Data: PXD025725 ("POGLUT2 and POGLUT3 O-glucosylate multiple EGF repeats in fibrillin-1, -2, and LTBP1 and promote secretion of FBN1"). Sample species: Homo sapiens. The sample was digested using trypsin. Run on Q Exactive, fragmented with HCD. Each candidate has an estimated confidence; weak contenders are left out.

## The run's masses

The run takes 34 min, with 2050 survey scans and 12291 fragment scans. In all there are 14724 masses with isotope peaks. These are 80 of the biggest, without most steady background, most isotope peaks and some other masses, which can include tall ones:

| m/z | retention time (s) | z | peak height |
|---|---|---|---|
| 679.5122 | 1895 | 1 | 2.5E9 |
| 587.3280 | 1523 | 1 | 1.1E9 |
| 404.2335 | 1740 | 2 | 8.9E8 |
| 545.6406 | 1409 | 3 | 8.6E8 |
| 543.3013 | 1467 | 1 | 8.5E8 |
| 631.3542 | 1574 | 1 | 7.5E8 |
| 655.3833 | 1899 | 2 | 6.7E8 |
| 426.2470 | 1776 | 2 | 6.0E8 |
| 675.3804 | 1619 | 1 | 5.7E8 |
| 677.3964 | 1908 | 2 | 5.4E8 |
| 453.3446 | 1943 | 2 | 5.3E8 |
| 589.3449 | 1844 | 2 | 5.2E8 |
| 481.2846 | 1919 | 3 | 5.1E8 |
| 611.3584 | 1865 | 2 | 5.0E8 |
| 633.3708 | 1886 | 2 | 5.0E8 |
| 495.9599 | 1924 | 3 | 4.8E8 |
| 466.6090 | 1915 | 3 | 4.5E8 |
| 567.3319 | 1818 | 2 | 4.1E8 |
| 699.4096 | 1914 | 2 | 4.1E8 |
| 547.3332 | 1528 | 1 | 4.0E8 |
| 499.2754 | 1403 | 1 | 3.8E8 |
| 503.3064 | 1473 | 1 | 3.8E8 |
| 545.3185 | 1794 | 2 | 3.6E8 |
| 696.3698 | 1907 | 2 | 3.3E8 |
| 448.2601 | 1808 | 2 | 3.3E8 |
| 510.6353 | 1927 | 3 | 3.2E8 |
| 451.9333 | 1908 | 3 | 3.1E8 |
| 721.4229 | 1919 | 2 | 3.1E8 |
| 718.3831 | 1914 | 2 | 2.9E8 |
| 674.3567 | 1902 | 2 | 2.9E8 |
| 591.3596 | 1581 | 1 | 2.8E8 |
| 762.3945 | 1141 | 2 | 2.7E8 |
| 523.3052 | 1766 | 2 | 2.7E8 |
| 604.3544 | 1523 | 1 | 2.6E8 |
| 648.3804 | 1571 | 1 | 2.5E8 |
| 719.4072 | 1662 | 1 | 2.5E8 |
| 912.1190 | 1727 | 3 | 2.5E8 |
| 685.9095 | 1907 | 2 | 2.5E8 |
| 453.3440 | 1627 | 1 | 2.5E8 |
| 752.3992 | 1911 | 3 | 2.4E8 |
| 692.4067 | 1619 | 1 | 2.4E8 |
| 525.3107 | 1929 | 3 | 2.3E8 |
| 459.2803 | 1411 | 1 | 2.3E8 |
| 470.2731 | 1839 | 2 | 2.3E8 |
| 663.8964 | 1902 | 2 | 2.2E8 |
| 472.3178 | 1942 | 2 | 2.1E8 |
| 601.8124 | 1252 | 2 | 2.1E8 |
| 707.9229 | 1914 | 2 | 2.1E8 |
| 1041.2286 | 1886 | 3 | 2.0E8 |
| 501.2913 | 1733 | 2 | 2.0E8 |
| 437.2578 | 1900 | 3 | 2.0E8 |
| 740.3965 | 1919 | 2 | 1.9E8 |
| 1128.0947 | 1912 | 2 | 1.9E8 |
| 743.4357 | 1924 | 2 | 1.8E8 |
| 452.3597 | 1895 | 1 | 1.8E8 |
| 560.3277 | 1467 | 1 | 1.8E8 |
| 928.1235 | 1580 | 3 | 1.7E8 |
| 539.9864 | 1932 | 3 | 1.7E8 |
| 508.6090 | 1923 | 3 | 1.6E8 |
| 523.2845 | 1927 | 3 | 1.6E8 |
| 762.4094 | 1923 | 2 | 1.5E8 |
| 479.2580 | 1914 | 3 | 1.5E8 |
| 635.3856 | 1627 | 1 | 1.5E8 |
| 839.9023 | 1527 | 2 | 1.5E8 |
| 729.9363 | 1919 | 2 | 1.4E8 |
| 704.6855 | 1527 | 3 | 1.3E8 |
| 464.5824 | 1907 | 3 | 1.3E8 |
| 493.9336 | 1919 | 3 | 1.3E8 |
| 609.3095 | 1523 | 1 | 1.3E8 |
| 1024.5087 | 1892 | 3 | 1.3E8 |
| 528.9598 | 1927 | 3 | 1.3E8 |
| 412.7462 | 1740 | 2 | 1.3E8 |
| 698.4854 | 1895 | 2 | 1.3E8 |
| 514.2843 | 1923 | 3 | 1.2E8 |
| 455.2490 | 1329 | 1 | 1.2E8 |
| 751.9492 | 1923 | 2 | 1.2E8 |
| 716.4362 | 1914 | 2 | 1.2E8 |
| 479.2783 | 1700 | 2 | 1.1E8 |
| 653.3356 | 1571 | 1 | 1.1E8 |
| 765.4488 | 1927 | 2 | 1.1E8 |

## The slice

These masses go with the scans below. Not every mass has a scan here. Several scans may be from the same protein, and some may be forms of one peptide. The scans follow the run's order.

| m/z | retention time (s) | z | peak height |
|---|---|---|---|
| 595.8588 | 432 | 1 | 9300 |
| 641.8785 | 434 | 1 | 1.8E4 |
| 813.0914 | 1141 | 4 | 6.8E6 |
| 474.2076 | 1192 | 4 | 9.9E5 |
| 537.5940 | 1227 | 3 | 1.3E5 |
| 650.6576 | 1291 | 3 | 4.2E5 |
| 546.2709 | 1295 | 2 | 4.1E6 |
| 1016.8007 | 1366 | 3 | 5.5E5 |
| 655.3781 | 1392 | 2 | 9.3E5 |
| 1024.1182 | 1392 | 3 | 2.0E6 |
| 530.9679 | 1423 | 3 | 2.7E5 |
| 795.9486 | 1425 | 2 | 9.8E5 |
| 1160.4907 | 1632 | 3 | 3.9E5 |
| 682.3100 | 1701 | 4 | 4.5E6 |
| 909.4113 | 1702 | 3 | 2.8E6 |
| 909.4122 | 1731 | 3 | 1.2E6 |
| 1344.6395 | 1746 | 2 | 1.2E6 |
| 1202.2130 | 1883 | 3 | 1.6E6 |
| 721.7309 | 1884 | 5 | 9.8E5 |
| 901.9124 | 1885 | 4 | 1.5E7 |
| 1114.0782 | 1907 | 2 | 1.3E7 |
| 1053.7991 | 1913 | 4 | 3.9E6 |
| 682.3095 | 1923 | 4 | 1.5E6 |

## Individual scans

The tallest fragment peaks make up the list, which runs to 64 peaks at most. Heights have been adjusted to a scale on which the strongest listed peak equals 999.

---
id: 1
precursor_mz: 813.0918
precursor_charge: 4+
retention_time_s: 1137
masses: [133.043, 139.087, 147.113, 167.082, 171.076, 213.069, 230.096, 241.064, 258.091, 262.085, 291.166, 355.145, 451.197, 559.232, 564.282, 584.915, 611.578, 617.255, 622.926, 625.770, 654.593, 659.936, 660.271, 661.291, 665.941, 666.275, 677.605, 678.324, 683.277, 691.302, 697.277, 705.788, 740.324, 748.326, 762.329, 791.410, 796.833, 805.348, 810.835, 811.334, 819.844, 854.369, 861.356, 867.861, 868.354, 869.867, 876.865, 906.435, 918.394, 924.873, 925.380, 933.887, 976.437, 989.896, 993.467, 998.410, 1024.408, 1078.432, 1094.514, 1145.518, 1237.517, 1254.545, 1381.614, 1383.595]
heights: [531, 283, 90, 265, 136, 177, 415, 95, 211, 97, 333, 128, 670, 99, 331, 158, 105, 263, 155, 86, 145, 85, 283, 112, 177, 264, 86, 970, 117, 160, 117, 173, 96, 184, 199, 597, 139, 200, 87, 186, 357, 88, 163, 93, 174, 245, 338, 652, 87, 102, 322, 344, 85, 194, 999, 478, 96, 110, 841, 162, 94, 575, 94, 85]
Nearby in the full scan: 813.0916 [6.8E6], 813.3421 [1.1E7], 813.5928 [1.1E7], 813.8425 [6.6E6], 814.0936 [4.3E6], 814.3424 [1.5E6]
Candidate sequences:
  C(cam)PPGFTQHHTSC(cam)IDNNEC(cam)TSDINLC(cam)GSK 0.99
Interpreted peaks: 133.043 a1+; 147.113 y1+; 230.096 a2+; 258.091 b2+; 262.085 C(cam)T internal; 291.166 y3+; 355.145 b3+; 451.197 y4+; 559.232 b5+; 564.282 y5+; 584.915 b15+++; 617.255 b11-NH3++; 622.926 b16+++; 625.770 b11++; 661.291 y6-NH3+; 665.941 b17+++; 666.275 b17+++ M+1; 678.324 y6+; 697.277 b12-NH3++; 705.788 b12++; 762.329 b13++; 791.410 y7+; 810.835 b14-H2O++; 811.334 b14-NH3++; 819.844 b14++; 867.861 b15-H2O++; 868.354 b15-NH3++; 876.865 b15++; 906.435 y8+; 924.873 b16-H2O++; 933.887 b16++; 976.437 y9-NH3+; 989.896 b17-NH3++; 993.467 y9+; 998.410 b17++; 1078.432 b18++; 1094.514 y10+; 1237.517 y11-NH3+; 1254.545 y11+; 1383.595 y12+

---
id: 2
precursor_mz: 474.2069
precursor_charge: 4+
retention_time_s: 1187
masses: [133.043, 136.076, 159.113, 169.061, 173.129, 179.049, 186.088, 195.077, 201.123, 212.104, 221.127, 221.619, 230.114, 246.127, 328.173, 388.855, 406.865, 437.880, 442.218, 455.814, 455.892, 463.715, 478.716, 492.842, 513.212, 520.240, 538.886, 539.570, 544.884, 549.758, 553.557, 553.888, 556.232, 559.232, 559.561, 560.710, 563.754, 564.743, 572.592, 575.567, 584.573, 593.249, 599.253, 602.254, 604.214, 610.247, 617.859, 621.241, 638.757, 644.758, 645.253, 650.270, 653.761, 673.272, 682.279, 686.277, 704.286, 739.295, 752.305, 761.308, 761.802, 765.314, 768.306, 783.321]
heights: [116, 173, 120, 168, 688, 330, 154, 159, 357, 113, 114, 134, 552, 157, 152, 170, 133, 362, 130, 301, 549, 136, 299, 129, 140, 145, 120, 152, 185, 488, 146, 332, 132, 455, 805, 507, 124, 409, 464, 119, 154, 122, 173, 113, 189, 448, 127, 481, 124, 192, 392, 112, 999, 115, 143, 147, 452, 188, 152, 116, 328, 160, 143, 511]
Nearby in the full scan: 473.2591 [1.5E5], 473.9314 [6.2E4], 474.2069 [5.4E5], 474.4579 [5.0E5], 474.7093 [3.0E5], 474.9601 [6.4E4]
Candidate sequences: no peptide assigned

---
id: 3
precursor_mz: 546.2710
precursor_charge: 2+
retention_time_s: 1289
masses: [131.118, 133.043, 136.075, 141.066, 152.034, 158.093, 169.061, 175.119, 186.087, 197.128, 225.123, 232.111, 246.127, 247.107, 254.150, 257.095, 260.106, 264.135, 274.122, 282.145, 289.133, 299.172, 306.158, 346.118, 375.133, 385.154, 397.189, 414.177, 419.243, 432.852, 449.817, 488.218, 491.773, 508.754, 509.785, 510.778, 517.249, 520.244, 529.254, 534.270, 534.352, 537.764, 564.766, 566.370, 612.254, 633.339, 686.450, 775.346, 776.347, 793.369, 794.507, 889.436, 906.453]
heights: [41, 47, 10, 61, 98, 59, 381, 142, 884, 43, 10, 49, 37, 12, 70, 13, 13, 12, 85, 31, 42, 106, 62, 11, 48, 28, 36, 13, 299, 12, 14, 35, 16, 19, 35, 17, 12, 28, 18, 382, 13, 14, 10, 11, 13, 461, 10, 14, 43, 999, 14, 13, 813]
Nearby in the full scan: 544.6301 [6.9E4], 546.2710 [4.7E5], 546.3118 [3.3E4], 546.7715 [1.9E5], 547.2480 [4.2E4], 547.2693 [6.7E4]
Candidate sequences:
  NAIC(cam)VNC(cam)IK 0.95
Interpreted peaks: 133.043 immonium C(cam); 158.093 a2+; 169.061 b2-NH3+; 186.087 b2+; 232.111 C(cam)V-CO internal; 246.127 IC(cam)-CO internal; 260.106 C(cam)V internal; 274.122 IC(cam) internal; 282.145 b3-NH3+; 299.172 b3+; 397.189 y6++; 517.249 y4-NH3+; 534.270 y4+; 633.339 y5+; 776.347 y6-NH3+; 793.369 y6+; 906.453 y7+

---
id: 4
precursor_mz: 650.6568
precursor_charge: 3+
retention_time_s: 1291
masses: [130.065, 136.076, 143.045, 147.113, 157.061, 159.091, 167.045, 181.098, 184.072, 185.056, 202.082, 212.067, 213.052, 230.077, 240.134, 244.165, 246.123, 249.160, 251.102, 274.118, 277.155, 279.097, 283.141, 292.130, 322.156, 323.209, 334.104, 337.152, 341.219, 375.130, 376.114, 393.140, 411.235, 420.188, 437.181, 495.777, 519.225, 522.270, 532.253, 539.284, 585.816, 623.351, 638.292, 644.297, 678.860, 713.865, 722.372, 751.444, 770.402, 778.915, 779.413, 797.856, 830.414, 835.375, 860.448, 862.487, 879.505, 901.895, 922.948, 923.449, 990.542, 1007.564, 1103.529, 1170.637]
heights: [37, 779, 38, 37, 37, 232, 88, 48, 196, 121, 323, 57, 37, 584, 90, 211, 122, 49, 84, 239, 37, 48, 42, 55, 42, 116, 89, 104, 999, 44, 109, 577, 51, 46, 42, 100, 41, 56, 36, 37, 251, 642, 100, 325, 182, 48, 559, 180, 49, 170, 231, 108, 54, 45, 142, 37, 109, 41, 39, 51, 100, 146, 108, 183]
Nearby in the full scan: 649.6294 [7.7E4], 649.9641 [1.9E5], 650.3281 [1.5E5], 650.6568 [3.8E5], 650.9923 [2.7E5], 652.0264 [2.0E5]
Candidate sequences:
  DDYLSWYQQKPGQPPK 0.90
Interpreted peaks: 136.076 immonium Y; 147.113 y1+; 159.091 immonium W; 213.052 b2-H2O+; 244.165 y2+; 246.123 SW-CO internal; 249.160 YL-CO internal; 251.102 DY-CO internal; 274.118 SW internal; 277.155 YL internal; 279.097 DY internal; 283.141 PGQ internal; 292.130 YQ internal; 323.209 y3-H2O+; 341.219 y3+; 376.114 b3-H2O+; 411.235 QKPG internal; 420.188 YQQ internal; 437.181 SWY internal; 495.777 y9-NH3++; 585.816 y10++; 623.351 y6+; 678.860 y11++; 713.865 y12-NH3++; 722.372 y12++; 751.444 y7+; 770.402 y13-NH3++; 778.915 y13++; 779.413 y13++ M+1; 860.448 y14++; 879.505 y8+; 990.542 y9-NH3+; 1007.564 y9+; 1170.637 y10+

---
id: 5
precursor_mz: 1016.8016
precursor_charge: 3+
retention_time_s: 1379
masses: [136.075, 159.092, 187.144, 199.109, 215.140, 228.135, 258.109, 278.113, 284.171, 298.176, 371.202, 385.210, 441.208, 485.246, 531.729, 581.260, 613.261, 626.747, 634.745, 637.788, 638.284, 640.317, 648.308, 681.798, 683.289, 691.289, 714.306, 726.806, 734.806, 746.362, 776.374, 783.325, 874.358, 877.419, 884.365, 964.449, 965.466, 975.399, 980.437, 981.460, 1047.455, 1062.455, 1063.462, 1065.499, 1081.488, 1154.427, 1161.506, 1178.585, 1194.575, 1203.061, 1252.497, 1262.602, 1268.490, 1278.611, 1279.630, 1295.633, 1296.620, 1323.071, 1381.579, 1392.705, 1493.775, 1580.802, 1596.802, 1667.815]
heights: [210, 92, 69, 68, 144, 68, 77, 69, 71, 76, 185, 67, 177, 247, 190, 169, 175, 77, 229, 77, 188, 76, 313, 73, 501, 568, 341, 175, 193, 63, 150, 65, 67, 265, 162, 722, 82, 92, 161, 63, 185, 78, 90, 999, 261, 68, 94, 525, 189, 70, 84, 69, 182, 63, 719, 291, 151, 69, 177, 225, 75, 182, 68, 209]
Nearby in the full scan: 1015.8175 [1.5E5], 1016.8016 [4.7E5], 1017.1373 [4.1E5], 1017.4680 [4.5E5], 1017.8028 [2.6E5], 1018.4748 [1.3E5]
Candidate sequences: no reliable match

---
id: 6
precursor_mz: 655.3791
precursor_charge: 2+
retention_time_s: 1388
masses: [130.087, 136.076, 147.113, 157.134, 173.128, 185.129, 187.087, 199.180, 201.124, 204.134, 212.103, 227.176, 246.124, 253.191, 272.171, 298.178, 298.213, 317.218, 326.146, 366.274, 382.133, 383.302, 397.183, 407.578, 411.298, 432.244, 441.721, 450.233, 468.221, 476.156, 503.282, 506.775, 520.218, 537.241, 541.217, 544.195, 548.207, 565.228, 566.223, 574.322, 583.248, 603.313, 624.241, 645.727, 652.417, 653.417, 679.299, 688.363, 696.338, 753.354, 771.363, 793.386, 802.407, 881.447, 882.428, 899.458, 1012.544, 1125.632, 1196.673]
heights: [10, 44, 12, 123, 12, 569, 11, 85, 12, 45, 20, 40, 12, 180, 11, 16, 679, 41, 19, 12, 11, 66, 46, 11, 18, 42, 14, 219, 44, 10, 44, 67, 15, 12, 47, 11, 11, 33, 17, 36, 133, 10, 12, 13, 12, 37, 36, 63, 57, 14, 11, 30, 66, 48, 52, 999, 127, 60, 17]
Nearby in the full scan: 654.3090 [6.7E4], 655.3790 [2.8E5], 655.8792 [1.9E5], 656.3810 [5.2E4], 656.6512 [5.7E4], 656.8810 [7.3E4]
Candidate sequences:
  IALLPNNAADLGK 0.99
Interpreted peaks: 130.087 y1-NH3+; 147.113 y1+; 157.134 a2+; 185.129 b2+; 199.180 LL-CO internal; 204.134 y2+; 212.103 PN internal; 227.176 LL internal; 298.213 b3+; 317.218 y3+; 326.146 PNN internal; 383.302 a4+; 397.183 PNNA internal; 411.298 b4+; 432.244 y4+; 441.721 y9-NH3++; 450.233 y9++; 468.221 PNNAA internal; 503.282 y5+; 506.775 y10++; 574.322 y6+; 583.248 PNNAAD internal; 688.363 y7+; 802.407 y8+; 881.447 y9-H2O+; 882.428 y9-NH3+; 899.458 y9+; 1012.544 y10+; 1125.632 y11+; 1196.673 y12+

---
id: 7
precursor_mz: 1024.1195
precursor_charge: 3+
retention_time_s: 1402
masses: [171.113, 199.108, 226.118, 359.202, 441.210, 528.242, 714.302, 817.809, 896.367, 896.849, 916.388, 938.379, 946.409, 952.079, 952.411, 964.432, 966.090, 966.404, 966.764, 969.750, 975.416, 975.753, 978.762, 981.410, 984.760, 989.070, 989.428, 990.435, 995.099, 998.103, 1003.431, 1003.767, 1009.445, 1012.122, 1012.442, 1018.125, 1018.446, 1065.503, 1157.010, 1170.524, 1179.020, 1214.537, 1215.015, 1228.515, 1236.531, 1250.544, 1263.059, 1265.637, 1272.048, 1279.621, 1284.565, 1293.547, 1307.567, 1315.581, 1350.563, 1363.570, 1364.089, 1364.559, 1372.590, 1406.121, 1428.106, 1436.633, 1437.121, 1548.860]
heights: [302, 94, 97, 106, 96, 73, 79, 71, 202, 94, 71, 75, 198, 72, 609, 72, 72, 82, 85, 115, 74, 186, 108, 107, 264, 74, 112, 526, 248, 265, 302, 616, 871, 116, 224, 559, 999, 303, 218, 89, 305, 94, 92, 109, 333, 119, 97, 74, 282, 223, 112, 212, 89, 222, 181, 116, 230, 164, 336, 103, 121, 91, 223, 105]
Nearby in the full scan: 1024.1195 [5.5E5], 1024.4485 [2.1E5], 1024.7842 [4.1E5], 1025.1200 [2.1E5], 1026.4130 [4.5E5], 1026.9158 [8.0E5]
Candidate sequences: unidentified

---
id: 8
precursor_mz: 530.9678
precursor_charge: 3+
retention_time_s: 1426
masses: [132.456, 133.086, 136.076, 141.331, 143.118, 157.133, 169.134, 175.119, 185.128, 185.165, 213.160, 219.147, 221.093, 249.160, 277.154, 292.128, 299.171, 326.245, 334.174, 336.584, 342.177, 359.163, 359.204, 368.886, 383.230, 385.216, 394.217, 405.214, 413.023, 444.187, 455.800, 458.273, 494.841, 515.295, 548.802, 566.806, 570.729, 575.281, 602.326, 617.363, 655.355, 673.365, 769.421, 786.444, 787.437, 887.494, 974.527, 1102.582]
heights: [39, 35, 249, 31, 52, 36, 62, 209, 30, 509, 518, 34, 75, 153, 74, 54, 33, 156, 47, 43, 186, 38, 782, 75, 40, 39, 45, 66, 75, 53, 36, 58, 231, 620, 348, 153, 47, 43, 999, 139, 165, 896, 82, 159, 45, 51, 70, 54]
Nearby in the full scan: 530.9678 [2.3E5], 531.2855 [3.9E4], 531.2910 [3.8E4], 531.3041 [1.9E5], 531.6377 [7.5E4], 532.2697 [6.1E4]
Candidate sequences:
  LIYRASTLASGVPSR 0.90
Interpreted peaks: 136.076 immonium Y; 157.133 LA-CO internal; 175.119 y1+; 185.128 LA internal; 249.160 IY-CO internal; 277.154 IY internal; 342.177 y3-NH3+; 359.204 y3+; 385.216 y8-NH3++; 458.273 y4+; 515.295 y5+; 602.326 y6+; 655.355 y7-H2O+; 673.365 y7+; 769.421 y8-NH3+; 786.444 y8+; 887.494 y9+; 974.527 y10+

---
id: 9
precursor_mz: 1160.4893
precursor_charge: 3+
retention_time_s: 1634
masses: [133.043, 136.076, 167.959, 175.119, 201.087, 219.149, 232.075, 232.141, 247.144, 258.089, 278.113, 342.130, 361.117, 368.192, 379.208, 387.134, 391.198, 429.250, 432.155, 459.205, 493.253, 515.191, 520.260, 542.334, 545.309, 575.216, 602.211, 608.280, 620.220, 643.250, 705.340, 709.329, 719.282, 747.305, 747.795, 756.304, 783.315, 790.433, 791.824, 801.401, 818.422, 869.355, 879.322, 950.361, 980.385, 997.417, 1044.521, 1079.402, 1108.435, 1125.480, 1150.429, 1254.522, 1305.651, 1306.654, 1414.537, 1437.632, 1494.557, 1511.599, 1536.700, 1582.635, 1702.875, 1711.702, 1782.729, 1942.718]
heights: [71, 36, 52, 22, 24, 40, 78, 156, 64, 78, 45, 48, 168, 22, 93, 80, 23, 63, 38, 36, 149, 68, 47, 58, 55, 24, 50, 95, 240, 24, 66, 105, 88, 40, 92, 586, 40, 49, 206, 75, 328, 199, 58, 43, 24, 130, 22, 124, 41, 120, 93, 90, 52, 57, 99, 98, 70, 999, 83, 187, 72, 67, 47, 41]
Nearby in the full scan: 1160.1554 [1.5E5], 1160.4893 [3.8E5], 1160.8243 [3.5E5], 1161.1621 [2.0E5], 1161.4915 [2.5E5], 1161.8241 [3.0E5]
Candidate sequences:
  FVLGQC(cam)IPEDYDVC(cam)AEAPC(cam)EQQC(cam)TDNFGR as its M+1 isotope 0.99
Interpreted peaks: 133.043 immonium C(cam); 136.076 immonium Y; 175.119 y1+; 201.087 AE internal; 219.149 a2+; 232.075 C(cam)A internal; 232.141 y2+; 247.144 b2+; 258.089 PC(cam) internal; 342.130 PED internal; 361.117 C(cam)AE internal; 379.208 y3+; 387.134 PC(cam)E internal; 432.155 C(cam)AEA internal; 459.205 LGQC(cam) internal; 493.253 y4+; 515.191 PC(cam)EQ internal; 545.309 b5+; 608.280 y5+; 620.220 PEDYD internal; 643.250 PC(cam)EQQ internal; 705.340 b6+; 709.329 y6+; 747.305 y12-H2O++; 747.795 y12-NH3++; 756.304 y12++; 783.315 y13-NH3++; 790.433 a7+; 791.824 y13++; 801.401 b7-NH3+; 818.422 b7+; 869.355 y7+; 980.385 y8-NH3+; 997.417 y8+; 1044.521 b9+; 1108.435 y9-NH3+; 1125.480 y9+; 1254.522 y10+; 1414.537 y11+; 1437.632 b12+; 1494.557 y12-NH3+; 1511.599 y12+; 1536.700 b13+; 1582.635 y13+; 1711.702 y14+; 1782.729 y15+

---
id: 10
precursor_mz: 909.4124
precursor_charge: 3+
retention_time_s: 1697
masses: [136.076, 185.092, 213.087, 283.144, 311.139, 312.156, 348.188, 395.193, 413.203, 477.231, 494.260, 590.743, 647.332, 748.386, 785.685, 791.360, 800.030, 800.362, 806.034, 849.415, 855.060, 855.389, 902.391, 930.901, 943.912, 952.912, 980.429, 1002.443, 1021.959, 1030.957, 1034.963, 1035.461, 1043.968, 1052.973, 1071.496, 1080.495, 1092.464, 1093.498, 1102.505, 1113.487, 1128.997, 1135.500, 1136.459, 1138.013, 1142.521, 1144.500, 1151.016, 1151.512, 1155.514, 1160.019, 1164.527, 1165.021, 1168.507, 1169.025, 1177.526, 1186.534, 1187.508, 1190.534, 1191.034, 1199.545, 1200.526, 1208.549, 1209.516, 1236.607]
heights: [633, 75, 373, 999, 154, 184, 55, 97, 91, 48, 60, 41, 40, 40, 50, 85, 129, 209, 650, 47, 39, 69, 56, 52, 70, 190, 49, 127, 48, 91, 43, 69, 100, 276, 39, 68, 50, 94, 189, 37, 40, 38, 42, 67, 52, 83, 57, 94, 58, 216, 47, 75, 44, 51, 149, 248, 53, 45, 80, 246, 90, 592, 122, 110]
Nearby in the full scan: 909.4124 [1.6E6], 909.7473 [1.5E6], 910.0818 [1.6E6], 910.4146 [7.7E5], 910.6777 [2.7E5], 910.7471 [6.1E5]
Candidate sequences:
  YFPDVTVTWEVDGTTQTTGIENSK plus a potassium ion in place of a proton (+37.956 Da), site not determined 0.90
Interpreted peaks: 136.076 immonium Y; 185.092 PD-CO internal; 213.087 PD internal; 283.144 a2+; 311.139 b2+; 312.156 PDV internal; 348.188 y3+; 413.203 PDVT internal; 477.231 y4+; 647.332 y6+; 748.386 y7+; 800.362 y15-H2O++; 806.034 y22+++; 849.415 y8+; 855.060 y23+++; 855.389 y23+++ M+1; 902.391 y16++; 943.912 y17-H2O++; 952.912 y17++; 1002.443 y18++; 1043.968 y19-H2O++; 1052.973 y19++; 1093.498 y20-H2O++; 1102.505 y20++; 1151.016 y21-H2O++; 1151.512 y21-NH3++; 1160.019 y21++; 1199.545 y22-H2O++; 1208.549 y22++; 1236.607 y12+

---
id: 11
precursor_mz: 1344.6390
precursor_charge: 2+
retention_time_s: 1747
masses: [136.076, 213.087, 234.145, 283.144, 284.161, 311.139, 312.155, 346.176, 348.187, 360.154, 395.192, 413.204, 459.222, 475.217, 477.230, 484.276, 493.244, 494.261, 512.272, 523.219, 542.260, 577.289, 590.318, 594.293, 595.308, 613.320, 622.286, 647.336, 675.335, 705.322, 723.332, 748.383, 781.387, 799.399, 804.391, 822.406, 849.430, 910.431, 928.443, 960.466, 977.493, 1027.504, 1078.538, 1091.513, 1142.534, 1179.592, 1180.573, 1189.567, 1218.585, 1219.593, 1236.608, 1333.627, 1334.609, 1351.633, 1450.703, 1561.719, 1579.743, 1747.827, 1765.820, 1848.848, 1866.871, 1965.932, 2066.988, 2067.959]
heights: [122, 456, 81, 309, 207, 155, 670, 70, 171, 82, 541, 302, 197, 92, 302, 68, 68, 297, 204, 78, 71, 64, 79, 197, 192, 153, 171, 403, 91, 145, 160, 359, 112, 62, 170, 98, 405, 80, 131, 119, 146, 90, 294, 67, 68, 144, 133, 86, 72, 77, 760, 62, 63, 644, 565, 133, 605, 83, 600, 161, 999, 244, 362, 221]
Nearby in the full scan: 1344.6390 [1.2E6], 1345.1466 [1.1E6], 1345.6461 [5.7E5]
Compared with scan 10, this peptide measures about 37.95 Da lighter. Recurring here: that scan's b2+, y3+, y4+, y6+, y7+, y8+ and y12+. Moved by the same mass, divided by the ion's charge: scan 10's y22++ to 1189.567.
Candidate sequences:
  YFPDVTVTWEVDGTTQTTGIENSK 0.99
Interpreted peaks: 136.076 immonium Y; 213.087 PD internal; 234.145 y2+; 283.144 a2+; 311.139 b2+; 312.155 PDV internal; 348.187 y3+; 360.154 FPD internal; 413.204 PDVT internal; 459.222 y4-H2O+; 477.230 y4+; 512.272 PDVTV internal; 523.219 b4+; 590.318 y5+; 594.293 a5+; 613.320 PDVTVT internal; 622.286 b5+; 647.336 y6+; 705.322 b6-H2O+; 723.332 b6+; 748.383 y7+; 804.391 b7-H2O+; 822.406 b7+; 849.430 y8+; 960.466 y9-NH3+; 977.493 y9+; 1078.538 y10+; 1091.513 b9-H2O+; 1179.592 y11+; 1180.573 y22-H2O++; 1189.567 y22++; 1218.585 y12-H2O+; 1219.593 y12-H2O+ M+1; 1236.608 y12+; 1333.627 y13-H2O+; 1334.609 y13-NH3+; 1351.633 y13+; 1450.703 y14+; 1561.719 y15-H2O+; 1579.743 y15+; 1747.827 y16-H2O+; 1765.820 y16+; 1848.848 y17-H2O+; 1866.871 y17+; 1965.932 y18+; 2066.988 y19+

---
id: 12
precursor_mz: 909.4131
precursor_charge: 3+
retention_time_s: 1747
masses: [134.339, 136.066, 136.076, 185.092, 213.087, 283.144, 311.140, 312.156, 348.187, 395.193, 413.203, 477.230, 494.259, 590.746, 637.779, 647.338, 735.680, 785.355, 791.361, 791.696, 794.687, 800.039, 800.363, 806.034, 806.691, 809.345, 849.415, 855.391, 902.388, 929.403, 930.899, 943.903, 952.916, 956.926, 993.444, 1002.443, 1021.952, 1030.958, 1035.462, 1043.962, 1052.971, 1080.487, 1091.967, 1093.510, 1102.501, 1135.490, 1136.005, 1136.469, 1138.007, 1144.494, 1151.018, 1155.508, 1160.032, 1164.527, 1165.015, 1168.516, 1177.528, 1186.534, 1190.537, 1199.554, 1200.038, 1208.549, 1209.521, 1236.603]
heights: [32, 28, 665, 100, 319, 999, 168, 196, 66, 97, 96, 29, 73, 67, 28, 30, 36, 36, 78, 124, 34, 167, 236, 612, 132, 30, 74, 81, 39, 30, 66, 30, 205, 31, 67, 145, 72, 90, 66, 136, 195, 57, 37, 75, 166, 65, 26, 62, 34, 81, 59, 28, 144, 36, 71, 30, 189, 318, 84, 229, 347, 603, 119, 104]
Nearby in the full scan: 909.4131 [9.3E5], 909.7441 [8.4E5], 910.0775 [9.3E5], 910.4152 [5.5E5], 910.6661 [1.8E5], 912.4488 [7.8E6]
Same precursor as scan 10. A modification may sit on another residue here, which would move the fragments between the two sites. The peaks in common include scan 10's y16++, y17++, y18++, y19++, y20++, y21++, y22++ and y22+++.
Candidate sequences:
  YFPDVTVTWEVDGTTQTTGIENSK, carrying a potassium ion in place of a proton (+37.956 Da) at an undetermined site 0.90
Interpreted peaks: 136.076 immonium Y; 185.092 PD-CO internal; 213.087 PD internal; 283.144 a2+; 311.140 b2+; 312.156 PDV internal; 348.187 y3+; 413.203 PDVT internal; 477.230 y4+; 647.338 y6+; 800.363 y15-H2O++; 806.034 y22+++; 809.345 y15++; 849.415 y8+; 902.388 y16++; 943.903 y17-H2O++; 952.916 y17++; 993.444 y18-H2O++; 1002.443 y18++; 1043.962 y19-H2O++; 1052.971 y19++; 1093.510 y20-H2O++; 1102.501 y20++; 1151.018 y21-H2O++; 1160.032 y21++; 1199.554 y22-H2O++; 1200.038 y22-NH3++; 1208.549 y22++; 1236.603 y12+

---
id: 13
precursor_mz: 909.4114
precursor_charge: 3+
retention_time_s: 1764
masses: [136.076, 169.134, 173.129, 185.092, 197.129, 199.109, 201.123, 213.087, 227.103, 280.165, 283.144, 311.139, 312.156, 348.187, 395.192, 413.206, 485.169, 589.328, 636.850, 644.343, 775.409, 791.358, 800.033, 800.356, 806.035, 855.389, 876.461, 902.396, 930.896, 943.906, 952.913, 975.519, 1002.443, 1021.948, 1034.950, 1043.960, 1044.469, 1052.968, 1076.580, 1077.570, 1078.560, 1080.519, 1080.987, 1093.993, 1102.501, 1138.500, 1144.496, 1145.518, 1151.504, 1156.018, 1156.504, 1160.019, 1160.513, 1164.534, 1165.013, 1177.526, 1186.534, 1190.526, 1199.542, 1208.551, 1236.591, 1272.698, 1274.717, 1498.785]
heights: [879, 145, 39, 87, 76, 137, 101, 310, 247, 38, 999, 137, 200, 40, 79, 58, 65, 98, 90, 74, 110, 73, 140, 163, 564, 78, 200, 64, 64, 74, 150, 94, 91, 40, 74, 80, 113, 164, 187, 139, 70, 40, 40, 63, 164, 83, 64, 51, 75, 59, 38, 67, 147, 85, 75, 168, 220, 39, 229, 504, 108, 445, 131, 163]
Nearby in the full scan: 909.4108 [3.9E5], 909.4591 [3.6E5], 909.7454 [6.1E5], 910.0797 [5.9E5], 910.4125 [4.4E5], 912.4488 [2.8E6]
Candidate sequences:
  YFPDVTVTWEVDGTTQTTGIENSK plus a calcium ion in place of two protons (+37.947 Da), site not determined 0.35
Interpreted peaks: 136.076 immonium Y; 173.129 VT-CO internal; 185.092 PD-CO internal; 201.123 VT internal; 213.087 PD internal; 283.144 a2+; 311.139 b2+; 312.156 PDV internal; 348.187 y3+; 413.206 PDVT internal; 806.035 y22+++; 902.396 y16++; 943.906 y17-H2O++; 952.913 y17++; 1002.443 y18++; 1043.960 y19-H2O++; 1044.469 y19-NH3++; 1052.968 y19++; 1093.993 y20-NH3++; 1102.501 y20++; 1151.504 y21-NH3++; 1160.019 y21++; 1160.513 y21++ M+1; 1199.542 y22-H2O++; 1208.551 y22++; 1236.591 y12+

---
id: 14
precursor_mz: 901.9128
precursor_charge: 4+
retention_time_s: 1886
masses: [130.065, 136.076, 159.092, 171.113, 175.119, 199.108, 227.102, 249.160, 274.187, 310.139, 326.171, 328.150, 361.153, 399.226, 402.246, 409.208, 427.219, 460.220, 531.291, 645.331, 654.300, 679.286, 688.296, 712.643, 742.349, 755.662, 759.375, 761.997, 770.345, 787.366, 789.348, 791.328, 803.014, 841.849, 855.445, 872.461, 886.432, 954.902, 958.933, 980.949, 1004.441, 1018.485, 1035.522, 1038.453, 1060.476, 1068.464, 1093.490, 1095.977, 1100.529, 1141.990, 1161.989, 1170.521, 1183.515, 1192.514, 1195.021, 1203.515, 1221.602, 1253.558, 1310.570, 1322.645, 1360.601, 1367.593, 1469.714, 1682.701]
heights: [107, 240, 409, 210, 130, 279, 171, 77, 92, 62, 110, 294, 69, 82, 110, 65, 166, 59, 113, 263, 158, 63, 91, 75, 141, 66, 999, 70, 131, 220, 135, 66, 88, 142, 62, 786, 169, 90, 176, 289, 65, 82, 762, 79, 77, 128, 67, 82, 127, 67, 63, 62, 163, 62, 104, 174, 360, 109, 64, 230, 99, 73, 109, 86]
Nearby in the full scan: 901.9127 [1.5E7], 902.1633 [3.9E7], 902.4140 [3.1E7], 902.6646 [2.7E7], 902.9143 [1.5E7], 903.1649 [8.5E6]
Candidate sequences:
  TPEVTC(cam)VVVDVSQDDPEVQFTWYINNEQVR with a potassium ion in place of a proton (+37.956 Da); the site is not settled 0.90
Interpreted peaks: 136.076 immonium Y; 159.092 immonium W; 171.113 a2+; 175.119 y1+; 199.108 b2+; 227.102 PE internal; 274.187 y2+; 310.139 b3-H2O+; 326.171 PEV internal; 328.150 b3+; 361.153 VTC(cam) internal; 399.226 a4+; 402.246 y3+; 409.208 b4-H2O+; 427.219 b4+; 460.220 VTC(cam)V internal; 531.291 y4+; 645.331 y5+; 688.296 b6+; 742.349 y6-NH3+; 759.375 y6+; 787.366 b7+; 872.461 y7+; 886.432 b8+; 1035.522 y8+; 1095.977 y17++; 1100.529 b10+; 1195.021 y19-NH3++; 1203.515 y19++; 1221.602 y9+; 1310.570 y21++; 1322.645 y10+; 1469.714 y11+; 1682.701 b15+

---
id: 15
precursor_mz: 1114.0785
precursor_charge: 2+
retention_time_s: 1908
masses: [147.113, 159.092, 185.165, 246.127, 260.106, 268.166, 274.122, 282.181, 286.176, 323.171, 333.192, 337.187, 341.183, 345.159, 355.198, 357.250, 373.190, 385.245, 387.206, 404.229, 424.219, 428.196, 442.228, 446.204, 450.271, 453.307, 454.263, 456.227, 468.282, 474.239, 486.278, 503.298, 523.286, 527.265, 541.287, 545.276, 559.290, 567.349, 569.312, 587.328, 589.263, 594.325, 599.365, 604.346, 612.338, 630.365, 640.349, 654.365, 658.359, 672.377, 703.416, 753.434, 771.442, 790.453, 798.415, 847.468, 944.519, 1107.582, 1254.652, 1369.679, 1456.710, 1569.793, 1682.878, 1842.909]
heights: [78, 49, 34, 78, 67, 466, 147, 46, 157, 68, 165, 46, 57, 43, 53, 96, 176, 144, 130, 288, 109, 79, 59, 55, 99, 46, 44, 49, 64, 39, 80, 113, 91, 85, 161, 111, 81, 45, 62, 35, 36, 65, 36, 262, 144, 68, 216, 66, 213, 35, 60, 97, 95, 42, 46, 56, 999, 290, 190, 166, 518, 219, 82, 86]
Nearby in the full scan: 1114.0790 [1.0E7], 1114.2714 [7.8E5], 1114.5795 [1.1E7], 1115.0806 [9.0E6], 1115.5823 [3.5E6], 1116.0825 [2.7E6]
Candidate sequences: no peptide assigned

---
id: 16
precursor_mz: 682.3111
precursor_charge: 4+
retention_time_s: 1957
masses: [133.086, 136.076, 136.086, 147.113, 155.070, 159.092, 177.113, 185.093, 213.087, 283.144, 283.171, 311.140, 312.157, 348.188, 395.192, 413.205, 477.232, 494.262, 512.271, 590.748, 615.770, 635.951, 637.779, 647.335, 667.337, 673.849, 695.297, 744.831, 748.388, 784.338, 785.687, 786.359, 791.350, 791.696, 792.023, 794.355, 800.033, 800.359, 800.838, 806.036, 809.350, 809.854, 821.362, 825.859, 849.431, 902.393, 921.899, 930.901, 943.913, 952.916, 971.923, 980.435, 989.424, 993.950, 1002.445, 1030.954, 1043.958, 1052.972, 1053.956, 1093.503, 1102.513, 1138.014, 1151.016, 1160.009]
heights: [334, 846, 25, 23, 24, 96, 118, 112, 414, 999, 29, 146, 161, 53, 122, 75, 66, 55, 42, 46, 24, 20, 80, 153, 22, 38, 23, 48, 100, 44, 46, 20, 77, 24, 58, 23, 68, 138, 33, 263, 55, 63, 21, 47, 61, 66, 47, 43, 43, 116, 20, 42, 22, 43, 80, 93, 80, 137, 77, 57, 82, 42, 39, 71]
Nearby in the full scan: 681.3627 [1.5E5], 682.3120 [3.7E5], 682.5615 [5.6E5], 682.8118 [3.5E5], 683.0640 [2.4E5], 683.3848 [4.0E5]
Same neutral mass as scan 10, at another charge, but 4 min later. The peaks in common include scan 10's y7+, y8+, y16++, y17++, y18++, y19++, y20++ and y21++.
Candidate sequences:
  YFPDVTVTWEVDGTTQTTGIENSK + a potassium ion in place of a proton (+37.956 Da) (site open) 0.90
Interpreted peaks: 136.076 immonium Y; 147.113 y1+; 159.092 immonium W; 185.093 PD-CO internal; 213.087 PD internal; 283.144 a2+; 311.140 b2+; 312.157 PDV internal; 348.188 y3+; 413.205 PDVT internal; 477.232 y4+; 512.271 PDVTV internal; 647.335 y6+; 695.297 y13++; 744.831 y14++; 748.388 y7+; 800.359 y15-H2O++; 800.838 y15-NH3++; 809.350 y15++; 809.854 y15++ M+1; 849.431 y8+; 902.393 y16++; 943.913 y17-H2O++; 952.916 y17++; 993.950 y18-NH3++; 1002.445 y18++; 1043.958 y19-H2O++; 1052.972 y19++; 1093.503 y20-H2O++; 1102.513 y20++; 1151.016 y21-H2O++; 1160.009 y21++

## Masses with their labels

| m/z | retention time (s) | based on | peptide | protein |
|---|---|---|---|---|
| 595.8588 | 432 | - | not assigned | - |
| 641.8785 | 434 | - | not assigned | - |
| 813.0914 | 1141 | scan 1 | C(cam)PPGFTQHHTSC(cam)IDNNEC(cam)TSDINLC(cam)GSK | FBN1 |
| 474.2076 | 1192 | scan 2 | not assigned | - |
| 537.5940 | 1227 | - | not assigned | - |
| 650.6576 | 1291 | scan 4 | DDYLSWYQQKPGQPPK | - |
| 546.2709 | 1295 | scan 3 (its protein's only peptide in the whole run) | NAIC(cam)VNC(cam)IK | FBXO11 (rests on one peptide) |
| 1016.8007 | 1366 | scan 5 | not assigned | - |
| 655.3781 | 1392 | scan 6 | IALLPNNAADLGK | CCBE1 |
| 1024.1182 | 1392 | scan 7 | not assigned | - |
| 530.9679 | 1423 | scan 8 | LIYRASTLASGVPSR | - |
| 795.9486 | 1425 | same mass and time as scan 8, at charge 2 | LIYRASTLASGVPSR | - |
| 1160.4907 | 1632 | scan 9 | FVLGQC(cam)IPEDYDVC(cam)AEAPC(cam)EQQC(cam)TDNFGR as its M+1 isotope | CCBE1 |
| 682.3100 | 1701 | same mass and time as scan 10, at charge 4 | YFPDVTVTWEVDGTTQTTGIENSK + a potassium ion in place of a proton (+37.956 Da) (site open) | - |
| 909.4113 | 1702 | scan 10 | YFPDVTVTWEVDGTTQTTGIENSK + a potassium ion in place of a proton (+37.956 Da) (site open) | - |
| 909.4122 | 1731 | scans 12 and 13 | YFPDVTVTWEVDGTTQTTGIENSK + a potassium ion in place of a proton (+37.956 Da) (site open) | - |
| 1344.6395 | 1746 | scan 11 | YFPDVTVTWEVDGTTQTTGIENSK | - |
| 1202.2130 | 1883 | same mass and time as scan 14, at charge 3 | TPEVTC(cam)VVVDVSQDDPEVQFTWYINNEQVR, carrying a potassium ion in place of a proton (+37.956 Da) at an undetermined site | - |
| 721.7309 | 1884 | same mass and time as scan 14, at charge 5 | TPEVTC(cam)VVVDVSQDDPEVQFTWYINNEQVR plus a potassium ion in place of a proton (+37.956 Da), site not determined | - |
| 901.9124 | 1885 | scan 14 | TPEVTC(cam)VVVDVSQDDPEVQFTWYINNEQVR + a potassium ion in place of a proton (+37.956 Da) (site open) | - |
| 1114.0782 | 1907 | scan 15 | not assigned | - |
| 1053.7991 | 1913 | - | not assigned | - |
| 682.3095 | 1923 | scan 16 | YFPDVTVTWEVDGTTQTTGIENSK with a potassium ion in place of a proton (+37.956 Da) (unlocalised) | - |

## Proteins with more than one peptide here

- Scans 6 and 9: 2 peptides of Collagen and calcium-binding EGF domain-containing protein 1 (CCBE1, Q6UXH8). These scans cover residues 80-108 and 219-231 of its 406 residues.